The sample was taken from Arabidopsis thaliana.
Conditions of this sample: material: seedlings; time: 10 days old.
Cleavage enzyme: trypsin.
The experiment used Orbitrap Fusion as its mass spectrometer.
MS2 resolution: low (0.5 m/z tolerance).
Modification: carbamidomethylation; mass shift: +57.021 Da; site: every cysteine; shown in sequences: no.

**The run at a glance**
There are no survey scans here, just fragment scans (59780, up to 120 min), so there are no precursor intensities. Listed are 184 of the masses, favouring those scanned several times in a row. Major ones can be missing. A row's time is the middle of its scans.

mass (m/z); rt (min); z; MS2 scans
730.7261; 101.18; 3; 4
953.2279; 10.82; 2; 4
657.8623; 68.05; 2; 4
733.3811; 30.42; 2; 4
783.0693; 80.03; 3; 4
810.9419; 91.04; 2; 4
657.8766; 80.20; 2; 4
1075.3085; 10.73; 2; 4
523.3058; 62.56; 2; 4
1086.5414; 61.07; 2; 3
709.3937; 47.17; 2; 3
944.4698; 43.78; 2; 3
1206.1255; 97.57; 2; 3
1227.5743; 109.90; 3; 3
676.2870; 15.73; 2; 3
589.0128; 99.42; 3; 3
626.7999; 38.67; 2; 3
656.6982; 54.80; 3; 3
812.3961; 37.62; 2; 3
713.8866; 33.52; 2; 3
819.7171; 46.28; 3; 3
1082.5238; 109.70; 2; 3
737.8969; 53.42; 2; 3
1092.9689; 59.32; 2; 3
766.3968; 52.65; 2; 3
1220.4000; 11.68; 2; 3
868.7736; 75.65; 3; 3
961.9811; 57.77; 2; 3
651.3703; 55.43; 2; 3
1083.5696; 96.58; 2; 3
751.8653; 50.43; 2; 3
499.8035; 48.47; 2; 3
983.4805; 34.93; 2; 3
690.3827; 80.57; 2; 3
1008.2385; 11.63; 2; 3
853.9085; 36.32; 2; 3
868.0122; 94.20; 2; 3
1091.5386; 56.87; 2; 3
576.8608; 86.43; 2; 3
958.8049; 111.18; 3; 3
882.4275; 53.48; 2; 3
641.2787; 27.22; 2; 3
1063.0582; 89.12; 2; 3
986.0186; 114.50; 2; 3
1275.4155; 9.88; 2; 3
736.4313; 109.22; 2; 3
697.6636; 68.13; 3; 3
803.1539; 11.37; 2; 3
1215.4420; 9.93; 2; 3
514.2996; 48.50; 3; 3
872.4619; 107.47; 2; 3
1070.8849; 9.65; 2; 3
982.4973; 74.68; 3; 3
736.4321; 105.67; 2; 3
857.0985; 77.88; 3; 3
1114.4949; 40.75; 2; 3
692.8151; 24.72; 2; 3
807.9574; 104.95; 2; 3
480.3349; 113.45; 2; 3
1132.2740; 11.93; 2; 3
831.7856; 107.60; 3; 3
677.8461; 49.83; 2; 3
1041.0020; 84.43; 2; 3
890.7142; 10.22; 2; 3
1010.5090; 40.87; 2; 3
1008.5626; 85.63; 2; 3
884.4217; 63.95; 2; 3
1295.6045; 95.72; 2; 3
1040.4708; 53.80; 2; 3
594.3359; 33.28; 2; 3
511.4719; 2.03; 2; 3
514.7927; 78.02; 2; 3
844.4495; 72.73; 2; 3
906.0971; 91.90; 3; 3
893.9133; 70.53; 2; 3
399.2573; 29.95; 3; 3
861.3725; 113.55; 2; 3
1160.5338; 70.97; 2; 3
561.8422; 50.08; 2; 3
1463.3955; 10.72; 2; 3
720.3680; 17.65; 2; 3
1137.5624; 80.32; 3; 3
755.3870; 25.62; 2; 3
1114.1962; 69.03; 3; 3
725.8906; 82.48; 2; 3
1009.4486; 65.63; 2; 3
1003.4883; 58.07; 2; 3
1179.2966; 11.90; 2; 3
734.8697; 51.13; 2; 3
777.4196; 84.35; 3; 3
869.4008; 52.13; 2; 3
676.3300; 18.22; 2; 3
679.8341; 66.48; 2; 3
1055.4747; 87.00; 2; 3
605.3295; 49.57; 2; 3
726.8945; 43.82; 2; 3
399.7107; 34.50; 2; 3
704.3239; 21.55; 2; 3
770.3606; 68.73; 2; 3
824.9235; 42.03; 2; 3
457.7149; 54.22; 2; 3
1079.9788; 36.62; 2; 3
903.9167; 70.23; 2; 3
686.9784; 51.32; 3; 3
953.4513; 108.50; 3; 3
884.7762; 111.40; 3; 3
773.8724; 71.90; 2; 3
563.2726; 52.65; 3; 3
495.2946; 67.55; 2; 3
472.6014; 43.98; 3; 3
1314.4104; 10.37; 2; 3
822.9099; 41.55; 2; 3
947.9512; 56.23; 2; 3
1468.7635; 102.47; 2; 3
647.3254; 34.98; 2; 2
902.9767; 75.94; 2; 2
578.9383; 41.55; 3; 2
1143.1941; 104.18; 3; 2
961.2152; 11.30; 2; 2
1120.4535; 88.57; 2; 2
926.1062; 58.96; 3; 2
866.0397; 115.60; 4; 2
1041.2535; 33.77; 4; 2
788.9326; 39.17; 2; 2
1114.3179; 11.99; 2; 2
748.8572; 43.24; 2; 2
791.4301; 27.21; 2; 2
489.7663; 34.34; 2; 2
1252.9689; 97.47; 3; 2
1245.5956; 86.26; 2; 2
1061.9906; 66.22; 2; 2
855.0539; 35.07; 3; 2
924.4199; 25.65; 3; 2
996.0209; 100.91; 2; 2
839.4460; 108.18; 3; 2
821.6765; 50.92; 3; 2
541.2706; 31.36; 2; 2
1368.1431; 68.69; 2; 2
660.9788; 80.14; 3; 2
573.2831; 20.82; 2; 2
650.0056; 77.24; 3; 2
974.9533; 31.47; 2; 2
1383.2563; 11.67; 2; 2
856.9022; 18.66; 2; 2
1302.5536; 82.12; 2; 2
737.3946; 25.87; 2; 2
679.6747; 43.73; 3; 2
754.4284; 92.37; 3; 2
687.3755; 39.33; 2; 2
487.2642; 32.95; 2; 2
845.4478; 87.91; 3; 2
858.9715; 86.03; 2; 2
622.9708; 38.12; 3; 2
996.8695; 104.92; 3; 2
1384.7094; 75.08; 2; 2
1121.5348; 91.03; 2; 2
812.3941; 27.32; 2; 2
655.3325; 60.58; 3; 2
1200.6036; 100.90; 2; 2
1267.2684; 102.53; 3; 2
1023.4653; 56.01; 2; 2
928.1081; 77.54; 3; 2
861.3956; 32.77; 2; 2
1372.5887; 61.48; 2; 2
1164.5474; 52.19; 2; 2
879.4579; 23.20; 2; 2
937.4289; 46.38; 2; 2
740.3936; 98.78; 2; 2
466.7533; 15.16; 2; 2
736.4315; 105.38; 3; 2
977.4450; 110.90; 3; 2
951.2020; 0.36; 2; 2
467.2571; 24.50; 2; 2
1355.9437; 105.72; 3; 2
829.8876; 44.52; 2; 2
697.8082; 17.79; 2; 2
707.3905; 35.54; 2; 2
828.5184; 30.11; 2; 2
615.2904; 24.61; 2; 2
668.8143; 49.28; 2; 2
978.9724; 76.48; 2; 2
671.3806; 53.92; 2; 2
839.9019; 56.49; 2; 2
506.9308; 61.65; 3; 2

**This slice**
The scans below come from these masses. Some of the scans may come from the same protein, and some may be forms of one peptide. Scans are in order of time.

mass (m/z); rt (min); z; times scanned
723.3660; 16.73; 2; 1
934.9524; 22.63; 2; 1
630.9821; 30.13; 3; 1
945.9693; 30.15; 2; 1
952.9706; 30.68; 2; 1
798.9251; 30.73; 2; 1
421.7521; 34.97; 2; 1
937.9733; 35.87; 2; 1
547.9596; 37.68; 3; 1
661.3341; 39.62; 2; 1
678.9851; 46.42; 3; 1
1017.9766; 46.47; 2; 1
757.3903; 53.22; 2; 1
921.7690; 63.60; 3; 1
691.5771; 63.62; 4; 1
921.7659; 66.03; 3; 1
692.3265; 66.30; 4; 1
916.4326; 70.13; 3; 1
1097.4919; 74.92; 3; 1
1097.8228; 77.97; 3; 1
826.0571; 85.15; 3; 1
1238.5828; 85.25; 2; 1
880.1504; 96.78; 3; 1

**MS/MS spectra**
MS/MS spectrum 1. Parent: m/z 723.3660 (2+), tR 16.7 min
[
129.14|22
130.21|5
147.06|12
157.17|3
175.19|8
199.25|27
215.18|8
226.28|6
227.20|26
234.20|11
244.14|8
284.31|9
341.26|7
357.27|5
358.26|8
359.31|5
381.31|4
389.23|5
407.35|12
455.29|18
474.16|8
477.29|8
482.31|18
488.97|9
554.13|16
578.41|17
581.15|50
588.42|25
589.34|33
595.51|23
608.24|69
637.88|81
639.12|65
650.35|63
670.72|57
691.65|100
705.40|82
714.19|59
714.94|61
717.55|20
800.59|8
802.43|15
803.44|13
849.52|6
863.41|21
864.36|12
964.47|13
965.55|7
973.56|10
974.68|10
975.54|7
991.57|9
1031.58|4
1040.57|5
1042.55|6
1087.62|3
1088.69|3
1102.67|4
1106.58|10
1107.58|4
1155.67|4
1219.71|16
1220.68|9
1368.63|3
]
Likeliest peptide: IILDKHEDTM[+15.9949]SK (prob. 0.99)
Assigned peaks: 147.06: y1 | 234.20: y2 | 381.31: y3 | 482.31: y4 | 863.41: y7 | 991.57: y8 | 1106.58: y9 | 1219.71: y10 | 227.20: b2 | 455.29: b4 | 849.52: b7 | 964.47: b8 | 650.35: b11++ | 129.14: y1-H2O | 973.56: y8-H2O | 199.25: a2 | 714.19: parent-H2O++ | 864.36: y7 isotope | 965.55: b8 isotope | 1107.58: y9 isotope | 1220.68: y10 isotope

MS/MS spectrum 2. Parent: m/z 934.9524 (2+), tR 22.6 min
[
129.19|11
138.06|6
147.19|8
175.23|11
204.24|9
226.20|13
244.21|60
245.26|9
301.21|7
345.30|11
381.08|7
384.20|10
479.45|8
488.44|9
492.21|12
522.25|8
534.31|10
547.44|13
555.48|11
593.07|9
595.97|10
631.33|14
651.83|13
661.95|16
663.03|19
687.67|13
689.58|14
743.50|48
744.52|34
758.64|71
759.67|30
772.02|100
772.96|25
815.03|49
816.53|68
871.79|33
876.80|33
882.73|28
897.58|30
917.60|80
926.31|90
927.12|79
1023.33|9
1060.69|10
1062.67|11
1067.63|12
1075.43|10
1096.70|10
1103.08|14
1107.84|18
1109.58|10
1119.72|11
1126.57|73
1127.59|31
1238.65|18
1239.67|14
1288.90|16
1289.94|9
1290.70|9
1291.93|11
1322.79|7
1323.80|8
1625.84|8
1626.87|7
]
Likeliest peptide: NPDGVQRDEDPVTTTPK (prob. 0.99)
Assigned peaks: 147.19: y1 | 244.21: y2 | 345.30: y3 | 547.44: y5 | 743.50: y7 | 772.02: y14++ | 384.20: b4 | 1126.57: b10 | 1322.79: b12 | 661.95: b12++ | 1625.84: b15 | 129.19: y1-H2O | 226.20: y2-H2O | 1109.58: b10-NH3 | 926.31: parent-H2O++ | 1127.59: b10 isotope | 1626.87: b15 isotope

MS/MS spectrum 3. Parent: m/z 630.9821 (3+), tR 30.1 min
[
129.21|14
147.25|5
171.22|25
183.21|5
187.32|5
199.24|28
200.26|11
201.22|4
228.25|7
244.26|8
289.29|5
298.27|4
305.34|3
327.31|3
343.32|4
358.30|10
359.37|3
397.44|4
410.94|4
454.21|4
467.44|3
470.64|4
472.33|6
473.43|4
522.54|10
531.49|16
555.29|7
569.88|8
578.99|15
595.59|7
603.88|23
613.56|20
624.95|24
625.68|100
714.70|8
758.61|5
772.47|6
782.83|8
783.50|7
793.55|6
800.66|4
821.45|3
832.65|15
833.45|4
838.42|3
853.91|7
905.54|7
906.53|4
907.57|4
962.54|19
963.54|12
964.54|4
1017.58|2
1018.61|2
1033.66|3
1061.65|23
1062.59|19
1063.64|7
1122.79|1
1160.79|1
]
Likeliest peptide: QVVHVDCIM[+15.9949]LAHNPGGK (prob. 0.99)
Assigned peaks: 147.25: y1 | 358.30: y4 | 472.33: y5 | 305.34: y6++ | 793.55: y8 | 397.44: y8++ | 782.83: y14++ | 522.54: y14+++ | 832.65: y15++ | 228.25: b2 | 327.31: b3 | 838.42: b7 | 129.21: y1-H2O | 454.21: y5-H2O | 821.45: b7-NH3 | 624.95: parent-H2O+++ | 359.37: y4 isotope

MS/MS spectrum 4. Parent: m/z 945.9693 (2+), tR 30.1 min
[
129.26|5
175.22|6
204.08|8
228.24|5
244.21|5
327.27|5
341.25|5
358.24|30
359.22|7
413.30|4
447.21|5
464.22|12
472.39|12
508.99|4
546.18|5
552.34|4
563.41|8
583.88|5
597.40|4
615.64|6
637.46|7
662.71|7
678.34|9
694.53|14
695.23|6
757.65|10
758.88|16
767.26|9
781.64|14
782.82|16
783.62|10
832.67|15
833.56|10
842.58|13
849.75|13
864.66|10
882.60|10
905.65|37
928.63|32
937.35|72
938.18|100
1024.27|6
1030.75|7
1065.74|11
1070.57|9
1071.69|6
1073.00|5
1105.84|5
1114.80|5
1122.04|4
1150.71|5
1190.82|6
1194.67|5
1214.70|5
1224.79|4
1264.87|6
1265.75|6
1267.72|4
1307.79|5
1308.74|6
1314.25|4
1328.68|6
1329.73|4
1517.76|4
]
The same neutral mass as scan 3, in a different charge state and at about the same time. The peaks in common include that scan's b2, b3, y4, y5, y14++ and y15++.
Likeliest peptide: QVVHVDCIM[+15.9949]LAHNPGGK (prob. 0.99)
Assigned peaks: 204.08: y2 | 358.24: y4 | 472.39: y5 | 1328.68: y12 | 782.82: y14++ | 832.67: y15++ | 228.24: b2 | 327.27: b3 | 464.22: b4 | 563.41: b5 | 678.34: b6 | 767.26: b13++ | 244.21: y3-NH3 | 341.25: y4-NH3 | 447.21: b4-NH3 | 546.18: b5-NH3 | 1194.67: b10-NH3 | 1070.57: a9 | 937.35: parent-H2O++ | 359.22: y4 isotope | 1329.73: y12 isotope

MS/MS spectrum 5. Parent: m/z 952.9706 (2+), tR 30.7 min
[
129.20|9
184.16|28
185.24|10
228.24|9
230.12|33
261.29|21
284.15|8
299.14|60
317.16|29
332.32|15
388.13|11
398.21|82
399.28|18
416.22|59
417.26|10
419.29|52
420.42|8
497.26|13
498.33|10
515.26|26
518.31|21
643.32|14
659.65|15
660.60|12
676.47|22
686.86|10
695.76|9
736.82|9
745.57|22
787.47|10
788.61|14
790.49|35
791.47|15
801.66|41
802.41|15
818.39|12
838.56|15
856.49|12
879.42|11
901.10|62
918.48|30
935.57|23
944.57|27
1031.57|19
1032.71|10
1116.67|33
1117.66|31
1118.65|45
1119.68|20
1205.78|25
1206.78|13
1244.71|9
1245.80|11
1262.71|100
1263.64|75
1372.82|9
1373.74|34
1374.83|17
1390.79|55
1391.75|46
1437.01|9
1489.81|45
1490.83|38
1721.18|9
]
Likeliest peptide: NDSVVQGSSLQNGTVSANK (prob. 0.99)
Assigned peaks: 261.29: y2 | 332.32: y3 | 419.29: y4 | 518.31: y5 | 676.47: y7 | 790.49: y8 | 918.48: y9 | 1031.57: y10 | 1118.65: y11 | 1205.78: y12 | 1262.71: y13 | 1390.79: y14 | 1489.81: y15 | 745.57: y15++ | 838.56: y17++ | 230.12: b2 | 317.16: b3 | 416.22: b4 | 515.26: b5 | 643.32: b6 | 787.47: b8 | 129.20: y1-H2O | 1244.71: y13-H2O | 1372.82: y14-H2O | 1373.74: y14-NH3 | 686.86: y14-H2O++ | 299.14: b3-H2O | 398.21: b4-H2O | 497.26: b5-H2O | 856.49: b9-H2O | 417.26: b4 isotope | 420.42: y4 isotope | 791.47: y8 isotope | 1032.71: y10 isotope | 1119.68: y11 isotope | 1206.78: y12 isotope | 1263.64: y13 isotope | 1374.83: y14-NH3 isotope | 1391.75: y14 isotope | 1490.83: y15 isotope

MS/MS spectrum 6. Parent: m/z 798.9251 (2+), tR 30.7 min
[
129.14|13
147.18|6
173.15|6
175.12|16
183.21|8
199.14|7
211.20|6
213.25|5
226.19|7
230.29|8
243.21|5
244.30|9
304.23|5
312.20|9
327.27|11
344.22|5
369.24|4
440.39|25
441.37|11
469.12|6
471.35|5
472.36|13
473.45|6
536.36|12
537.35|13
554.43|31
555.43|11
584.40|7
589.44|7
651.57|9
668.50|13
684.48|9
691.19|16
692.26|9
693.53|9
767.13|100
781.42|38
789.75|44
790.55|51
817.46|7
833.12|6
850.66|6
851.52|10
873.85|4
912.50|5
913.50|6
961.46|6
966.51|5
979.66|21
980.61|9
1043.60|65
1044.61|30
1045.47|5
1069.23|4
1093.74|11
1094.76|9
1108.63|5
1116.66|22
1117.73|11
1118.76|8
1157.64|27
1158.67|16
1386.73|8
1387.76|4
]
Likeliest peptide: LPTKNPEAPVM[+15.9949]LDR (prob. 0.99)
Assigned peaks: 175.12: y1 | 817.46: y7 | 1043.60: y9 | 1157.64: y10 | 1386.73: y12 | 211.20: b2 | 312.20: b3 | 440.39: b4 | 554.43: b5 | 651.57: b6 | 851.52: b8 | 536.36: b5-H2O | 537.35: b5-NH3 | 183.21: a2 | 789.75: parent-H2O++ | 555.43: b5 isotope | 1044.61: y9 isotope | 1158.67: y10 isotope | 1387.76: y12 isotope

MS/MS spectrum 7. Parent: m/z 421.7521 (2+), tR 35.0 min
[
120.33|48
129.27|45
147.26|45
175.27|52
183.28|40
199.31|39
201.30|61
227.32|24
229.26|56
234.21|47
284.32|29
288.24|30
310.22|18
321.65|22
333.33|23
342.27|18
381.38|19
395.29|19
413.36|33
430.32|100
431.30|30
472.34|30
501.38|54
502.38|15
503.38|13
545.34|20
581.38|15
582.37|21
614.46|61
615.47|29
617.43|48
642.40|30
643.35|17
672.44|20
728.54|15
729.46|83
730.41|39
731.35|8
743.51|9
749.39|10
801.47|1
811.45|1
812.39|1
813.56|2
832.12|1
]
Likeliest peptide: LDLAPVSK (prob. 0.99)
Assigned peaks: 147.26: y1 | 234.21: y2 | 333.33: y3 | 430.32: y4 | 501.38: y5 | 614.46: y6 | 729.46: y7 | 229.26: b2 | 342.27: b3 | 395.29: b4-H2O | 201.30: a2 | 431.30: y4 isotope | 502.38: y5 isotope | 615.47: y6 isotope | 730.41: y7 isotope

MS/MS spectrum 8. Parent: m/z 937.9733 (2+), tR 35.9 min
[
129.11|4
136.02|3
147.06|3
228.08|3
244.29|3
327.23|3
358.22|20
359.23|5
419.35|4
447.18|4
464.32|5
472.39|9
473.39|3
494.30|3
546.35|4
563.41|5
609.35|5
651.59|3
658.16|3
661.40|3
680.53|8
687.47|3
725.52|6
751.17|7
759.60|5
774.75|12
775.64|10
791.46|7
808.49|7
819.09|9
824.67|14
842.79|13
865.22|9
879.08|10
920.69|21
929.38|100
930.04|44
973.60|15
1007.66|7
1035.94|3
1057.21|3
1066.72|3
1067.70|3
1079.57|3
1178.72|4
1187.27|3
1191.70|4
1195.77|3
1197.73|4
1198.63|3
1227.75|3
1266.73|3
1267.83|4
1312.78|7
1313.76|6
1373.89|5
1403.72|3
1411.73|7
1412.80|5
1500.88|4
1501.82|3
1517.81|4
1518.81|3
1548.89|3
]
Relative to scan 4, the neutral mass is about 15.99 Da lighter. Shared peaks include that scan's b2, b3, b4, b5, y4 and y5. Moved by the same mass, divided by the ion's charge: scan 4's y12 to 1312.78, y14++ to 774.75, y15++ to 824.67.
Likeliest peptide: QVVHVDCIMLAHNPGGK (prob. 0.99)
Assigned peaks: 147.06: y1 | 358.22: y4 | 472.39: y5 | 609.35: y6 | 680.53: y7 | 1197.73: y11 | 1312.78: y12 | 1411.73: y13 | 1548.89: y14 | 774.75: y14++ | 824.67: y15++ | 228.08: b2 | 327.23: b3 | 464.32: b4 | 563.41: b5 | 1195.77: b10 | 1266.73: b11 | 1403.72: b12 | 1517.81: b13 | 129.11: y1-H2O | 244.29: y3-NH3 | 447.18: b4-NH3 | 546.35: b5-NH3 | 661.40: b6-NH3 | 1178.72: b10-NH3 | 1500.88: b13-NH3 | 865.22: b16++ or y16-H2O++ | 929.38: parent-H2O++ | 359.23: y4 isotope | 473.39: y5 isotope | 1198.63: y11 isotope | 1313.76: y12 isotope | 1412.80: y13 isotope | 1501.82: b13-NH3 isotope | 1518.81: b13 isotope

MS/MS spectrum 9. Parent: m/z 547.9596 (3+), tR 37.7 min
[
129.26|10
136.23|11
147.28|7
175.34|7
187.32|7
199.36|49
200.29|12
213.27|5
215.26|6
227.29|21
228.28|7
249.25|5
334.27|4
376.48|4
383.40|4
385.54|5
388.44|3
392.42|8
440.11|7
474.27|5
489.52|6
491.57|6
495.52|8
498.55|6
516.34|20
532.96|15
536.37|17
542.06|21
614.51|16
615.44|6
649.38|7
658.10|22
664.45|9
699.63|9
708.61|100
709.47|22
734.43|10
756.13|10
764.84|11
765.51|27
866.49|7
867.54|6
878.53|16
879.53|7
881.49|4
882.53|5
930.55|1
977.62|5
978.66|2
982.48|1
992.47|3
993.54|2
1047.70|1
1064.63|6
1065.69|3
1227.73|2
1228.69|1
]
Likeliest peptide: LLTSYSVLTCSNRK (prob. 0.99)
Assigned peaks: 147.28: y1 | 664.45: y5 | 765.51: y6 | 878.53: y7 | 977.62: y8 | 489.52: y8++ | 1064.63: y9 | 532.96: y9++ | 1227.73: y10 | 614.51: y10++ | 658.10: y11++ | 708.61: y12++ | 764.84: y13++ | 227.29: b2 | 129.26: y1-H2O | 699.63: y12-H2O++ | 756.13: y13-H2O++ | 199.36: a2 | 542.06: parent-H2O+++ | 136.23: imm Y | 879.53: y7 isotope | 1065.69: y9 isotope | 1228.69: y10 isotope

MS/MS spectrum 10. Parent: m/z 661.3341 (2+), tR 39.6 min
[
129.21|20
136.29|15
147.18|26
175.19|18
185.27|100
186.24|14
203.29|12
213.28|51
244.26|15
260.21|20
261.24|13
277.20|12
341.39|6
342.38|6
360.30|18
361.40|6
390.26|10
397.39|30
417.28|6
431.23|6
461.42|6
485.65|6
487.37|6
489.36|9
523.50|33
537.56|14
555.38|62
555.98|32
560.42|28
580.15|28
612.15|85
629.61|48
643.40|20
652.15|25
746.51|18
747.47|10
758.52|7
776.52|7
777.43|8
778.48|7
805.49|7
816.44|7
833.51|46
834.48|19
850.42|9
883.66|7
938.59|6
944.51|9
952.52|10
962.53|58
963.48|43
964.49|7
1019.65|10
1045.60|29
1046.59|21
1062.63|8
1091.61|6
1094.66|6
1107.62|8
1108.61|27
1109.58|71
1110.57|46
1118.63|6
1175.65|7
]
Likeliest peptide: VLM[+15.9949]ESWYHLK (prob. 0.99)
Assigned peaks: 147.18: y1 | 260.21: y2 | 397.39: y3 | 560.42: y4 | 746.51: y5 | 833.51: y6 | 417.28: y6++ | 962.53: y7 | 1109.58: y8 | 555.38: y8++ | 612.15: y9++ | 213.28: b2 | 360.30: b3 | 489.36: b4 | 1062.63: b8 | 1175.65: b9 | 129.21: y1-H2O | 816.44: y6-NH3 | 944.51: y7-H2O | 1091.61: y8-H2O | 342.38: b3-H2O | 185.27: a2 | 461.42: a4 | 136.29: imm Y | 361.40: b3 isotope | 747.47: y5 isotope | 834.48: y6 isotope | 963.48: y7 isotope | 1110.57: y8 isotope

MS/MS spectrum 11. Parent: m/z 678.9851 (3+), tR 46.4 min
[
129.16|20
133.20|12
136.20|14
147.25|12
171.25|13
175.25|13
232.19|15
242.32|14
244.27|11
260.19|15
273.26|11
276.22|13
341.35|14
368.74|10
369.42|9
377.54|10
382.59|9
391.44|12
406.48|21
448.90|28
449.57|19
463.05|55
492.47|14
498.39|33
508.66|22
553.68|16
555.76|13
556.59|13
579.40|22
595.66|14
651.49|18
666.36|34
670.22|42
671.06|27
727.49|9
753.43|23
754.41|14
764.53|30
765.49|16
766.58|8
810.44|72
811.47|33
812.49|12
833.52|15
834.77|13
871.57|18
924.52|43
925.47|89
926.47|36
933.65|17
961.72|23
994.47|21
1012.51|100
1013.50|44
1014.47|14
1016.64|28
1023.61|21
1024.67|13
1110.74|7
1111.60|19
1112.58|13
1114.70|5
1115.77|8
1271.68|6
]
Likeliest peptide: LGPVHFICVSDGSSSSEEK (prob. 0.99)
Assigned peaks: 147.25: y1 | 276.22: y2 | 579.40: y5 | 666.36: y6 | 753.43: y7 | 810.44: y8 | 925.47: y9 | 1012.51: y10 | 1111.60: y11 | 1271.68: y12 | 961.72: y18++ | 171.25: b2 | 651.49: b6 | 764.53: b7 | 924.52: b8 | 1023.61: b9 | 1110.74: b10 | 129.16: y1-H2O | 994.47: y10-H2O | 871.57: b17-H2O++ | 463.05: b8++ or y9++ | 754.41: y7 isotope | 765.49: b7 isotope | 811.47: y8 isotope | 926.47: y9 isotope | 1013.50: y10 isotope | 1024.67: b9 isotope | 1112.58: y11 isotope

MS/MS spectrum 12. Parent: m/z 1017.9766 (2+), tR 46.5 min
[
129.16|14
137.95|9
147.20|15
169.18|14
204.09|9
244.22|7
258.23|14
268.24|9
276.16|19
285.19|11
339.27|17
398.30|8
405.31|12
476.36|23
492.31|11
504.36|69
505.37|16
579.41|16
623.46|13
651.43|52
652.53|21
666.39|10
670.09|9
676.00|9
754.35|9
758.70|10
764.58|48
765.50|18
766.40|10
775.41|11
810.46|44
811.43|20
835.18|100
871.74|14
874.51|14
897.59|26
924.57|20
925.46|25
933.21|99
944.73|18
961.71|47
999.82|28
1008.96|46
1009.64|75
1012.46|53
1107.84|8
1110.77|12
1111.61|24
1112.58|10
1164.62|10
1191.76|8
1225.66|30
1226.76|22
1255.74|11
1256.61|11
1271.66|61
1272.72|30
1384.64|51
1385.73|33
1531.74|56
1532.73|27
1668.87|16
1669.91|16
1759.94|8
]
The same neutral mass as scan 11, in a different charge state and at about the same time. Shared peaks include that scan's y5, y6, y8, y9, y10, y11, y12 and y18++.
Likeliest peptide: LGPVHFICVSDGSSSSEEK (prob. 0.99)
Assigned peaks: 147.20: y1 | 276.16: y2 | 405.31: y3 | 492.31: y4 | 579.41: y5 | 666.39: y6 | 810.46: y8 | 925.46: y9 | 1012.46: y10 | 1111.61: y11 | 1271.66: y12 | 1384.64: y13 | 1531.74: y14 | 1668.87: y15 | 835.18: y15++ | 933.21: y17++ | 961.71: y18++ | 268.24: b3 | 504.36: b5 | 651.43: b6 | 764.58: b7 | 924.57: b8 | 1110.77: b10 | 1225.66: b11 | 1759.94: b17 | 129.16: y1-H2O | 258.23: y2-H2O | 339.27: a4 | 476.36: a5 | 623.46: a6 | 1008.96: parent-H2O++ | 505.37: b5 isotope | 652.53: b6 isotope | 765.50: b7 isotope | 811.43: y8 isotope | 1112.58: y11 isotope | 1226.76: b11 isotope | 1272.72: y12 isotope | 1385.73: y13 isotope | 1532.73: y14 isotope | 1669.91: y15 isotope

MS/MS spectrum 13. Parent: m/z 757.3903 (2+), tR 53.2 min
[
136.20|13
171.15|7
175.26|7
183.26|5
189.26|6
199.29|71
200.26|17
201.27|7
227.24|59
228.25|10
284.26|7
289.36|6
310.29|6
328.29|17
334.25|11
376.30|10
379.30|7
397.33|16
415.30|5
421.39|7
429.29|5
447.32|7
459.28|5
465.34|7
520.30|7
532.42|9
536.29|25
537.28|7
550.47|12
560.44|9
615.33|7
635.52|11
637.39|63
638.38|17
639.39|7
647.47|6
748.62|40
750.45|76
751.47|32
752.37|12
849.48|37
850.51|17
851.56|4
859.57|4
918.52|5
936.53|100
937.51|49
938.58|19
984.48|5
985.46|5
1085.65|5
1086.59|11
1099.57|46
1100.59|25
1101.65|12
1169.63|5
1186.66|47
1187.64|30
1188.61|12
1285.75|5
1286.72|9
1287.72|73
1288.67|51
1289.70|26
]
Compared with scan 9, this peptide measures about 128.09 Da lighter. Recurring here: scan 9's b2. Moved by the same mass: scan 9's y5 to 536.29 (y4 here), y6 to 637.39 (y5 here), y7 to 750.45 (y6 here), y8 to 849.48 (y7 here), y9 to 936.53 (y8 here).
Likeliest peptide: LLTSYSVLTCSNR (prob. 0.99)
Assigned peaks: 175.26: y1 | 289.36: y2 | 376.30: y3 | 536.29: y4 | 637.39: y5 | 750.45: y6 | 849.48: y7 | 936.53: y8 | 1099.57: y9 | 1186.66: y10 | 1287.72: y11 | 227.24: b2 | 328.29: b3 | 415.30: b4 | 918.52: y8-H2O | 1169.63: y10-NH3 | 635.52: y11-H2O++ | 310.29: b3-H2O | 397.33: b4-H2O | 560.44: b5-H2O | 647.47: b6-H2O | 859.57: b8-H2O | 199.29: a2 | 550.47: y9++ or a5 | 748.62: parent-H2O++ | 136.20: imm Y | 537.28: y4 isotope | 638.38: y5 isotope | 751.47: y6 isotope | 850.51: y7 isotope | 937.51: y8 isotope | 1100.59: y9 isotope | 1187.64: y10 isotope | 1288.67: y11 isotope

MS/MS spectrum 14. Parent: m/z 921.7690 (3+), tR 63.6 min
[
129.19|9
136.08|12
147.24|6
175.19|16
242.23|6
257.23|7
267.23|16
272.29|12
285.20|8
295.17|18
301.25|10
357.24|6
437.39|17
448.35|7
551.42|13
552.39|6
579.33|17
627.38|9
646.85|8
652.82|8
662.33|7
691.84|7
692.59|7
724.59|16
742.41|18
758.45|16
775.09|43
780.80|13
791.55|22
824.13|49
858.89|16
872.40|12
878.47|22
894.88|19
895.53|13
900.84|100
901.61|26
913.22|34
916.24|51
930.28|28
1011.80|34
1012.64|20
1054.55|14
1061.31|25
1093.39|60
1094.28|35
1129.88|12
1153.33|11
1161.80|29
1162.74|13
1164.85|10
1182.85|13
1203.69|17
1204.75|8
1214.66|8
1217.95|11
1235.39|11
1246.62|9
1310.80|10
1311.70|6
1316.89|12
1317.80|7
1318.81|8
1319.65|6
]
Likeliest peptide: MYFHYYGQLLHQQNM[+15.9949]LQDYVR (prob. 0.99)
Assigned peaks: 175.19: y1 | 437.39: y3 | 1054.55: y8 | 1310.80: y10 | 724.59: y11++ | 780.80: y12++ | 930.28: y15++ | 1011.80: y16++ | 1093.39: y17++ | 1161.80: y18++ | 775.09: y18+++ | 1235.39: y19++ | 824.13: y19+++ | 1316.89: y20++ | 878.47: y20+++ | 295.17: b2 | 579.33: b4 | 742.41: b5 | 1203.69: b9 | 791.55: b12++ | 257.23: y2-NH3 | 662.33: y5-H2O | 646.85: y10-H2O++ | 267.23: a2 | 916.24: parent-H2O+++ | 136.08: imm Y | 1204.75: b9 isotope | 1311.70: y10 isotope

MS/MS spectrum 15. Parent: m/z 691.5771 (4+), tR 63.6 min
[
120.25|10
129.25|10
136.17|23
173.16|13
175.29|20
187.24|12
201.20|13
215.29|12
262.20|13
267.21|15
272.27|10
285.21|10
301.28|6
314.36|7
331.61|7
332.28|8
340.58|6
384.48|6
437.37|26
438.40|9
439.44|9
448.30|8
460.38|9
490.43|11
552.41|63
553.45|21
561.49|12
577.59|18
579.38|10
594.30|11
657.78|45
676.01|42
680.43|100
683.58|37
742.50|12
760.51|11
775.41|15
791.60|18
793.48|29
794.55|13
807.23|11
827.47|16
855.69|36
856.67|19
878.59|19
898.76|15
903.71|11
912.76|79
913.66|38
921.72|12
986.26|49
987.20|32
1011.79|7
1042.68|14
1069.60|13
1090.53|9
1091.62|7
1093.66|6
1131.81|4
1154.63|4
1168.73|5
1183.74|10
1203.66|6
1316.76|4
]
Same neutral mass as scan 14, at another charge and at about the same time. Recurring here: scan 14's b4, b5, b9, b12++, y1, y3 and y16++.
Likeliest peptide: MYFHYYGQLLHQQNM[+15.9949]LQDYVR (prob. 0.99)
Assigned peaks: 175.29: y1 | 437.37: y3 | 552.41: y4 | 680.43: y5 | 793.48: y6 | 1011.79: y16++ | 579.38: b4 | 742.50: b5 | 1090.53: b8 | 1203.66: b9 | 791.60: b12++ | 855.69: b13++ | 912.76: b14++ | 986.26: b15++ | 657.78: b15+++ | 1042.68: b16++ | 903.71: b14-H2O++ | 267.21: a2 | 120.25: imm F | 136.17: imm Y | 438.40: y3 isotope | 553.45: y4 isotope | 794.55: y6 isotope | 1091.62: b8 isotope

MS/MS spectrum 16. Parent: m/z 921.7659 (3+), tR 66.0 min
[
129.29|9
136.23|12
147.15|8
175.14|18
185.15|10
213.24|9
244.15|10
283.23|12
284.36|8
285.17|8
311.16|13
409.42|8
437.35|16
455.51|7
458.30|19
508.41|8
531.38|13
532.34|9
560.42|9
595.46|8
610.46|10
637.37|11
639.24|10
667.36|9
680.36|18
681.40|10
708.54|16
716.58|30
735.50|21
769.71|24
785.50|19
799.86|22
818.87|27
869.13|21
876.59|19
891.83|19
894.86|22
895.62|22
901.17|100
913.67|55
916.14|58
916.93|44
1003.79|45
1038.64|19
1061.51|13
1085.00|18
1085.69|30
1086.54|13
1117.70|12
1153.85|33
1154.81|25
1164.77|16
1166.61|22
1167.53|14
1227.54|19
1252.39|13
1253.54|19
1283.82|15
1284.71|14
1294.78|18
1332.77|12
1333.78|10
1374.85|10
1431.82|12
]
Same neutral mass as scan 15, at another charge, but 2 min later. A modification may sit on another residue here, which would move the fragments between the two sites. Recurring here: scan 15's y1, y3 and y5.
Likeliest peptide: M[+15.9949]YFHYYGQLLHQQNMLQDYVR (prob. 0.99)
Assigned peaks: 175.14: y1 | 437.35: y3 | 680.36: y5 | 1038.64: y8 | 1166.61: y9 | 1294.78: y10 | 1431.82: y11 | 716.58: y11++ | 1003.79: y16++ | 1085.00: y17++ | 1153.85: y18++ | 769.71: y18+++ | 1227.54: y19++ | 818.87: y19+++ | 311.16: b2 | 458.30: b3 | 595.46: b4 | 610.46: b9++ | 1332.77: b10 | 735.50: b11++ | 799.86: b12++ | 147.15: b2-H2O++ | 283.23: a2 | 916.14: parent-H2O+++ | 136.23: imm Y | 681.40: y5 isotope | 1167.53: y9 isotope | 1333.78: b10 isotope

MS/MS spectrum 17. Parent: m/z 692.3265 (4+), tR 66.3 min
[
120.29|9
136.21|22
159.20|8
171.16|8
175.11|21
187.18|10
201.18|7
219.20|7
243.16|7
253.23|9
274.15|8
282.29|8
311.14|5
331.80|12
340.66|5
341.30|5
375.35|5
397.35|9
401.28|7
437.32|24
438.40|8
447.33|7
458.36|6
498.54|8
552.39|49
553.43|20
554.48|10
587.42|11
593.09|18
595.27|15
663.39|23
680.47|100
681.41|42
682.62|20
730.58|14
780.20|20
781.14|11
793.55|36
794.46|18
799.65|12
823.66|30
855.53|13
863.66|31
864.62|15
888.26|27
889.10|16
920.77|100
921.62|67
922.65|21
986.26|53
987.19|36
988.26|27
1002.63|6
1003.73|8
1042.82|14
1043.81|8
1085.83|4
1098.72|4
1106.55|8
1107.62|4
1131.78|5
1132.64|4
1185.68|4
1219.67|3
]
Likeliest peptide: M[+15.9949]YFHYYGQLLHQQN[+0.9840]MLQDYVR as its M+2 isotope (prob. 0.35); else M[+15.9949]YFHYYGQLLHQ[+0.9840]QNMLQDYVR as its M+2 isotope (prob. 0.20); else M[+15.9949]YFHYYGQLLHQQ[+0.9840]NMLQDYVR as its M+2 isotope (prob. 0.15); else M[+15.9949]YFHYYGQLLHQQNMLQDYVR as its M+3 isotope (prob. 0.10)
Assigned peaks for the first candidate: 175.11: y1 | 274.15: y2 | 437.32: y3 | 219.20: y3++ | 552.39: y4 | 680.47: y5 | 793.55: y6 | 397.35: y6++ | 1085.83: y17++ | 311.14: b2 | 458.36: b3 | 595.27: b4 | 1106.55: b8 | 1219.67: b9 | 799.65: b12++ | 863.66: b13++ | 920.77: b14++ | 986.26: b15++ | 663.39: y5-NH3 | 136.21: imm Y | 438.40: y3 isotope | 553.43: y4 isotope | 681.41: y5 isotope | 794.46: y6 isotope | 1107.62: b8 isotope

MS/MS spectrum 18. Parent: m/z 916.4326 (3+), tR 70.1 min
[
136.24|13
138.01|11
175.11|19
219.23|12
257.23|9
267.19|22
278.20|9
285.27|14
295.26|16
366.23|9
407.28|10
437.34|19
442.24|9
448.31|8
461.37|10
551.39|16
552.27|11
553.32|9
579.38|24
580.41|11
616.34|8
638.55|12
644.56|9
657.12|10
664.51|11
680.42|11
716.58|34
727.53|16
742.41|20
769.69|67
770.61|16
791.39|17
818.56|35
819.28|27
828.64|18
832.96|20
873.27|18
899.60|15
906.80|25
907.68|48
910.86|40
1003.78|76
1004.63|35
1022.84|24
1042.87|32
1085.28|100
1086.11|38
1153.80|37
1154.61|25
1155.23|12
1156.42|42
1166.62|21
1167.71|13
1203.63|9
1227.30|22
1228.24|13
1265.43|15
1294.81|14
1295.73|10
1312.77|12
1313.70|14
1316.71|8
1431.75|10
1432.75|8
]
Compared with scan 16, the neutral mass is about 16.00 Da lighter. The peaks in common include scan 16's y11, y11++, y16++, y17++, y18++, y18+++, y19++ and y19+++. Moved by the same mass, divided by the ion's charge: scan 16's b2 to 295.26, b3 to 442.24, b4 to 579.38, b10 to 1316.71, b11++ to 727.53.
Likeliest peptide: MYFHYYGQLLHQQNMLQDYVR (prob. 0.98)
Assigned peaks: 175.11: y1 | 437.34: y3 | 219.23: y3++ | 680.42: y5 | 1166.62: y9 | 1294.81: y10 | 1431.75: y11 | 716.58: y11++ | 1003.78: y16++ | 1085.28: y17++ | 1153.80: y18++ | 769.69: y18+++ | 1227.30: y19++ | 818.56: y19+++ | 295.26: b2 | 442.24: b3 | 579.38: b4 | 742.41: b5 | 1203.63: b9 | 1316.71: b10 | 727.53: b11++ | 791.39: b12++ | 1156.42: b18++ | 257.23: y2-NH3 | 267.19: a2 | 910.86: parent-H2O+++ | 136.24: imm Y | 580.41: b4 isotope | 1167.71: y9 isotope | 1295.73: y10 isotope | 1432.75: y11 isotope

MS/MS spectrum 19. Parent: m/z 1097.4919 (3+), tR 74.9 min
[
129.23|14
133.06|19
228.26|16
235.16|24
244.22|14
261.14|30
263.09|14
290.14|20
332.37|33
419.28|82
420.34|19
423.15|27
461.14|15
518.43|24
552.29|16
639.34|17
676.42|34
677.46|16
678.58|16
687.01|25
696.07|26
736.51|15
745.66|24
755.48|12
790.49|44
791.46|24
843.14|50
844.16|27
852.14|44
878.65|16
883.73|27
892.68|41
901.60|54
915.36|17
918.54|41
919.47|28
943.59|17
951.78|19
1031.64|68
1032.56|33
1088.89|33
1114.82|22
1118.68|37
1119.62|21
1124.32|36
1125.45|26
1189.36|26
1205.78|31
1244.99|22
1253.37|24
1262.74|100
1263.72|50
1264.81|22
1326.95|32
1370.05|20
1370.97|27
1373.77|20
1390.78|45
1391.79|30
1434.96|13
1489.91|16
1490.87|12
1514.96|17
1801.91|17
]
Against scan 5, the neutral mass is about 1385.53 Da heavier. The peaks in common include that scan's y9, y10, y11, y12, y13, y14, y15 and y15++. Shifted by that mass: scan 5's b4 to 1801.91 (b14 here).
Likeliest peptide: DFCESFEEWRNDSVVQGSSLQNGTVSANK (prob. 0.99)
Assigned peaks: 261.14: y2 | 332.37: y3 | 419.28: y4 | 518.43: y5 | 676.42: y7 | 790.49: y8 | 918.54: y9 | 1031.64: y10 | 1118.68: y11 | 1205.78: y12 | 1262.74: y13 | 1390.78: y14 | 696.07: y14++ | 1489.91: y15 | 745.66: y15++ | 1124.32: y21++ | 1253.37: y23++ | 1326.95: y24++ | 1370.05: y25++ | 1434.96: y26++ | 1514.96: y27++ | 263.09: b2 | 423.15: b3 | 552.29: b4 | 639.34: b5 | 915.36: b7 | 852.14: b13++ | 1801.91: b14 | 901.60: b14++ | 129.23: y1-H2O | 244.22: y2-NH3 | 1373.77: y14-NH3 | 687.01: y14-H2O++ | 736.51: y15-H2O++ | 892.68: b14-H2O++ | 235.16: a2 | 420.34: y4 isotope | 677.46: y7 isotope | 791.46: y8 isotope | 919.47: y9 isotope | 1032.56: y10 isotope | 1119.62: y11 isotope | 1263.72: y13 isotope | 1391.79: y14 isotope | 1490.87: y15 isotope

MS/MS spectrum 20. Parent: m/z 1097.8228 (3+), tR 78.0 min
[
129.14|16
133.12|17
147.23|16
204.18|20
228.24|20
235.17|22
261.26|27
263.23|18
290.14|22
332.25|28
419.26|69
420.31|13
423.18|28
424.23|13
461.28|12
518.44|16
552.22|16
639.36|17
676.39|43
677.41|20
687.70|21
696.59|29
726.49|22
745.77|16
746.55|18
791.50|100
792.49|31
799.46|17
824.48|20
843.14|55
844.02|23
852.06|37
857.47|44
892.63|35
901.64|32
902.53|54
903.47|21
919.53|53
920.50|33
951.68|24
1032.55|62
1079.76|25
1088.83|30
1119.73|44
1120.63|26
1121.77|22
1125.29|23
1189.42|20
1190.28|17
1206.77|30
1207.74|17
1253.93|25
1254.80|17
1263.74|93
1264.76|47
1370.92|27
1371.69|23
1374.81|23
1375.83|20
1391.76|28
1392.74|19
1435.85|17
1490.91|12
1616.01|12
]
Against scan 19, this peptide measures about 0.99 Da heavier. Recurring here: that scan's b13++, b14++, y2, y3, y4, y5, y7 and y15++.
Likeliest peptide: DFCESFEEWRNDSVVQGSSLQN[+0.9840]GTVSANK (prob. 0.95)
Assigned peaks: 147.23: y1 | 261.26: y2 | 332.25: y3 | 419.26: y4 | 518.44: y5 | 676.39: y7 | 791.50: y8 | 919.53: y9 | 1032.55: y10 | 1119.73: y11 | 1206.77: y12 | 1263.74: y13 | 1391.76: y14 | 696.59: y14++ | 1490.91: y15 | 745.77: y15++ | 1189.42: y22++ | 1253.93: y23++ | 1370.92: y25++ | 263.23: b2 | 423.18: b3 | 552.22: b4 | 639.36: b5 | 852.06: b13++ | 901.64: b14++ | 129.14: y1-H2O | 902.53: y9-NH3 | 892.63: b14-H2O++ | 235.17: a2 | 420.31: y4 isotope | 677.41: y7 isotope | 792.49: y8 isotope | 903.47: y9-NH3 isotope | 920.50: y9 isotope | 1120.63: y11 isotope | 1207.74: y12 isotope | 1264.76: y13 isotope | 1392.74: y14 isotope

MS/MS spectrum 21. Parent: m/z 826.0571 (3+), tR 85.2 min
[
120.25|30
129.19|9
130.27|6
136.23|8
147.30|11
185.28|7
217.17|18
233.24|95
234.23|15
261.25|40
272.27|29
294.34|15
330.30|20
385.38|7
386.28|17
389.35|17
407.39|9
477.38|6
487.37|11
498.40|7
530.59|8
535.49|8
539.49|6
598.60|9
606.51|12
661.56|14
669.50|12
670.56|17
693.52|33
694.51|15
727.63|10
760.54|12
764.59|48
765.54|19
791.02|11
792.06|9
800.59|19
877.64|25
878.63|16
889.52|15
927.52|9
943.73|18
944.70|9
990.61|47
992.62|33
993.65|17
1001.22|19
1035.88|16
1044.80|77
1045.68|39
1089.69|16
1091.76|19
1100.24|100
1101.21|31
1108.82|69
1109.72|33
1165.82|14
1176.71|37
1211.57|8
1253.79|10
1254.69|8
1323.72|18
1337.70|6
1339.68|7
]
Likeliest peptide: FLQSDSTHCFNFDLASAQLFK (prob. 0.99)
Assigned peaks: 147.30: y1 | 294.34: y2 | 407.39: y3 | 535.49: y4 | 606.51: y5 | 693.52: y6 | 764.59: y7 | 877.64: y8 | 992.62: y9 | 1253.79: y11 | 943.73: y16++ | 1001.22: y17++ | 1044.80: y18++ | 1108.82: y19++ | 261.25: b2 | 389.35: b3 | 1337.70: b11 | 669.50: b11++ | 800.59: b13++ | 1165.82: b20++ | 129.19: y1-H2O | 233.24: a2 | 1035.88: b18++ or y18-H2O++ | 120.25: imm F | 694.51: y6 isotope | 765.54: y7 isotope | 878.63: y8 isotope | 993.65: y9 isotope | 1254.69: y11 isotope

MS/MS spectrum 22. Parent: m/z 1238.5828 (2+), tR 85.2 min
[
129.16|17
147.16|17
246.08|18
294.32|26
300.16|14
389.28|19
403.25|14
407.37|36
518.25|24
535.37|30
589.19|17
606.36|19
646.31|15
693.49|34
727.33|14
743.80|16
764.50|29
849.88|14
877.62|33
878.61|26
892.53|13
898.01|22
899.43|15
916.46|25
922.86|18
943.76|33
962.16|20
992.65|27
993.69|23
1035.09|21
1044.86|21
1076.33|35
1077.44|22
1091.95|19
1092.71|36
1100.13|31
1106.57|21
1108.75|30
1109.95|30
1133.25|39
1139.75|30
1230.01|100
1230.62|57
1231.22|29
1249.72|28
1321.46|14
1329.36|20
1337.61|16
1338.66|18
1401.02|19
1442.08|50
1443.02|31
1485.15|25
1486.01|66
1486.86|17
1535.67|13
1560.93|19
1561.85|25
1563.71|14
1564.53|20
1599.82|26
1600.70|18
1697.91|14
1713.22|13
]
Same neutral mass as scan 21, at another charge and at about the same time. The peaks in common include scan 21's y5, y6, y7, y8, y9, y16++, y18++ and y19++.
Likeliest peptide: FLQSDSTHCFNFDLASAQLFK (prob. 0.99)
Assigned peaks: 147.16: y1 | 294.32: y2 | 407.37: y3 | 535.37: y4 | 606.36: y5 | 693.49: y6 | 764.50: y7 | 877.62: y8 | 992.65: y9 | 1139.75: y10 | 1560.93: y13 | 1697.91: y14 | 943.76: y16++ | 1044.86: y18++ | 1108.75: y19++ | 389.28: b3 | 916.46: b8 | 1337.61: b11 | 1599.82: b13 | 892.53: b15++ | 129.16: y1-H2O | 899.43: b8-NH3 | 1230.01: parent-H2O++ | 1600.70: b13 isotope

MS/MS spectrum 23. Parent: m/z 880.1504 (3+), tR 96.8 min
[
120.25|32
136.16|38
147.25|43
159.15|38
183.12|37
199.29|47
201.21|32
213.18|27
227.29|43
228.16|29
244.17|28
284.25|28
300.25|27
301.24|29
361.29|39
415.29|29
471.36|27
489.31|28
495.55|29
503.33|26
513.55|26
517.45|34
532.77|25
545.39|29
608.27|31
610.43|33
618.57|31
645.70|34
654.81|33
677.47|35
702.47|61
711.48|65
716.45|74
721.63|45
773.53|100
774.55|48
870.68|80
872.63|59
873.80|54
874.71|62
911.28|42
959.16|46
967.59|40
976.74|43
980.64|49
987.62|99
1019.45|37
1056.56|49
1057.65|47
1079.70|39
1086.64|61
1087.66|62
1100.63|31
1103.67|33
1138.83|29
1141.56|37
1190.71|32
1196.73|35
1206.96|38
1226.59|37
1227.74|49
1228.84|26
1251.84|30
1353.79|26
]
Likeliest peptide: ILETYKGFEGLTSLVDVGGGIGATLK (prob. 0.99)
Assigned peaks: 147.25: y1 | 361.29: y3 | 489.31: y5 | 716.45: y8 | 773.53: y9 | 872.63: y10 | 987.62: y11 | 1086.64: y12 | 1206.96: y24++ | 227.29: b2 | 1138.83: b10 | 1251.84: b11 | 1019.45: b20++ | 415.29: y4-NH3 | 471.36: y5-H2O | 199.29: a2 | 120.25: imm F | 136.16: imm Y | 774.55: y9 isotope

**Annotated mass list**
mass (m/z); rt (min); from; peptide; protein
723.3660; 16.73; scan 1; IILDKHEDTM[+15.9949]SK; RPN2A (or a close relative)
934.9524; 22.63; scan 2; NPDGVQRDEDPVTTTPK; PDS5A
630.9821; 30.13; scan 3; QVVHVDCIM[+15.9949]LAHNPGGK; OMT1
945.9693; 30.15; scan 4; QVVHVDCIM[+15.9949]LAHNPGGK; OMT1
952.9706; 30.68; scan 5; NDSVVQGSSLQNGTVSANK; PRMT13
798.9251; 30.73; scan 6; LPTKNPEAPVM[+15.9949]LDR; OMT1
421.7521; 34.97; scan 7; LDLAPVSK; PDS5A
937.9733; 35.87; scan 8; QVVHVDCIMLAHNPGGK; OMT1
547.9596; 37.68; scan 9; LLTSYSVLTCSNRK; OMT1
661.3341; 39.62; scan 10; VLM[+15.9949]ESWYHLK; OMT1
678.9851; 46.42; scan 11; LGPVHFICVSDGSSSSEEK; PRMT13
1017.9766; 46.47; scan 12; LGPVHFICVSDGSSSSEEK; PRMT13
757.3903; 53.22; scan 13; LLTSYSVLTCSNR; OMT1
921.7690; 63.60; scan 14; MYFHYYGQLLHQQNM[+15.9949]LQDYVR; PRMT13 (or a close relative)
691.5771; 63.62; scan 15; MYFHYYGQLLHQQNM[+15.9949]LQDYVR; PRMT13 (or a close relative)
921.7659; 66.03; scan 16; M[+15.9949]YFHYYGQLLHQQNMLQDYVR; PRMT13 (or a close relative)
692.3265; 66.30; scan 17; M[+15.9949]YFHYYGQLLHQQN[+0.9840]MLQDYVR as its M+2 isotope (only a guess); PRMT13 (or a close relative), if the peptide is right
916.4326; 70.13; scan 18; MYFHYYGQLLHQQNMLQDYVR; PRMT13 (or a close relative)
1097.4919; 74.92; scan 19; DFCESFEEWRNDSVVQGSSLQNGTVSANK; PRMT13
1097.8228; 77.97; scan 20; DFCESFEEWRNDSVVQGSSLQN[+0.9840]GTVSANK; PRMT13
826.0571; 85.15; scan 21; FLQSDSTHCFNFDLASAQLFK; PRMT13
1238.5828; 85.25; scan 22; FLQSDSTHCFNFDLASAQLFK; PRMT13
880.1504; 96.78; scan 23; ILETYKGFEGLTSLVDVGGGIGATLK; OMT1

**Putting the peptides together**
- Scans 2 and 7: 2 peptides of Sister chromatid cohesion protein PDS5 homolog A (PDS5A, B6EUB3). These scans cover residues 16-23 and 1448-1464 of its 1605 residues.
- Scans 3, 4, 6, 8, 9, 10, 13 and 23: 6 peptides of Flavone 3'-O-methyltransferase 1 (OMT1, Q9FK25). These scans cover residues 64-77, 81-94, 133-142, 189-214 and 310-326 of its 363 residues.
- Scans 5, 11, 12, 14, 15, 16, 18, 19, 20, 21 and 22: 5 peptides of Probable histone-arginine methyltransferase 1.3 (PRMT13, Q84W92). These scans cover residues 48-87, 105-133 and 147-167 of its 535 residues. 1 of the peptides could also come from a close relative. Scan 17 may belong here too.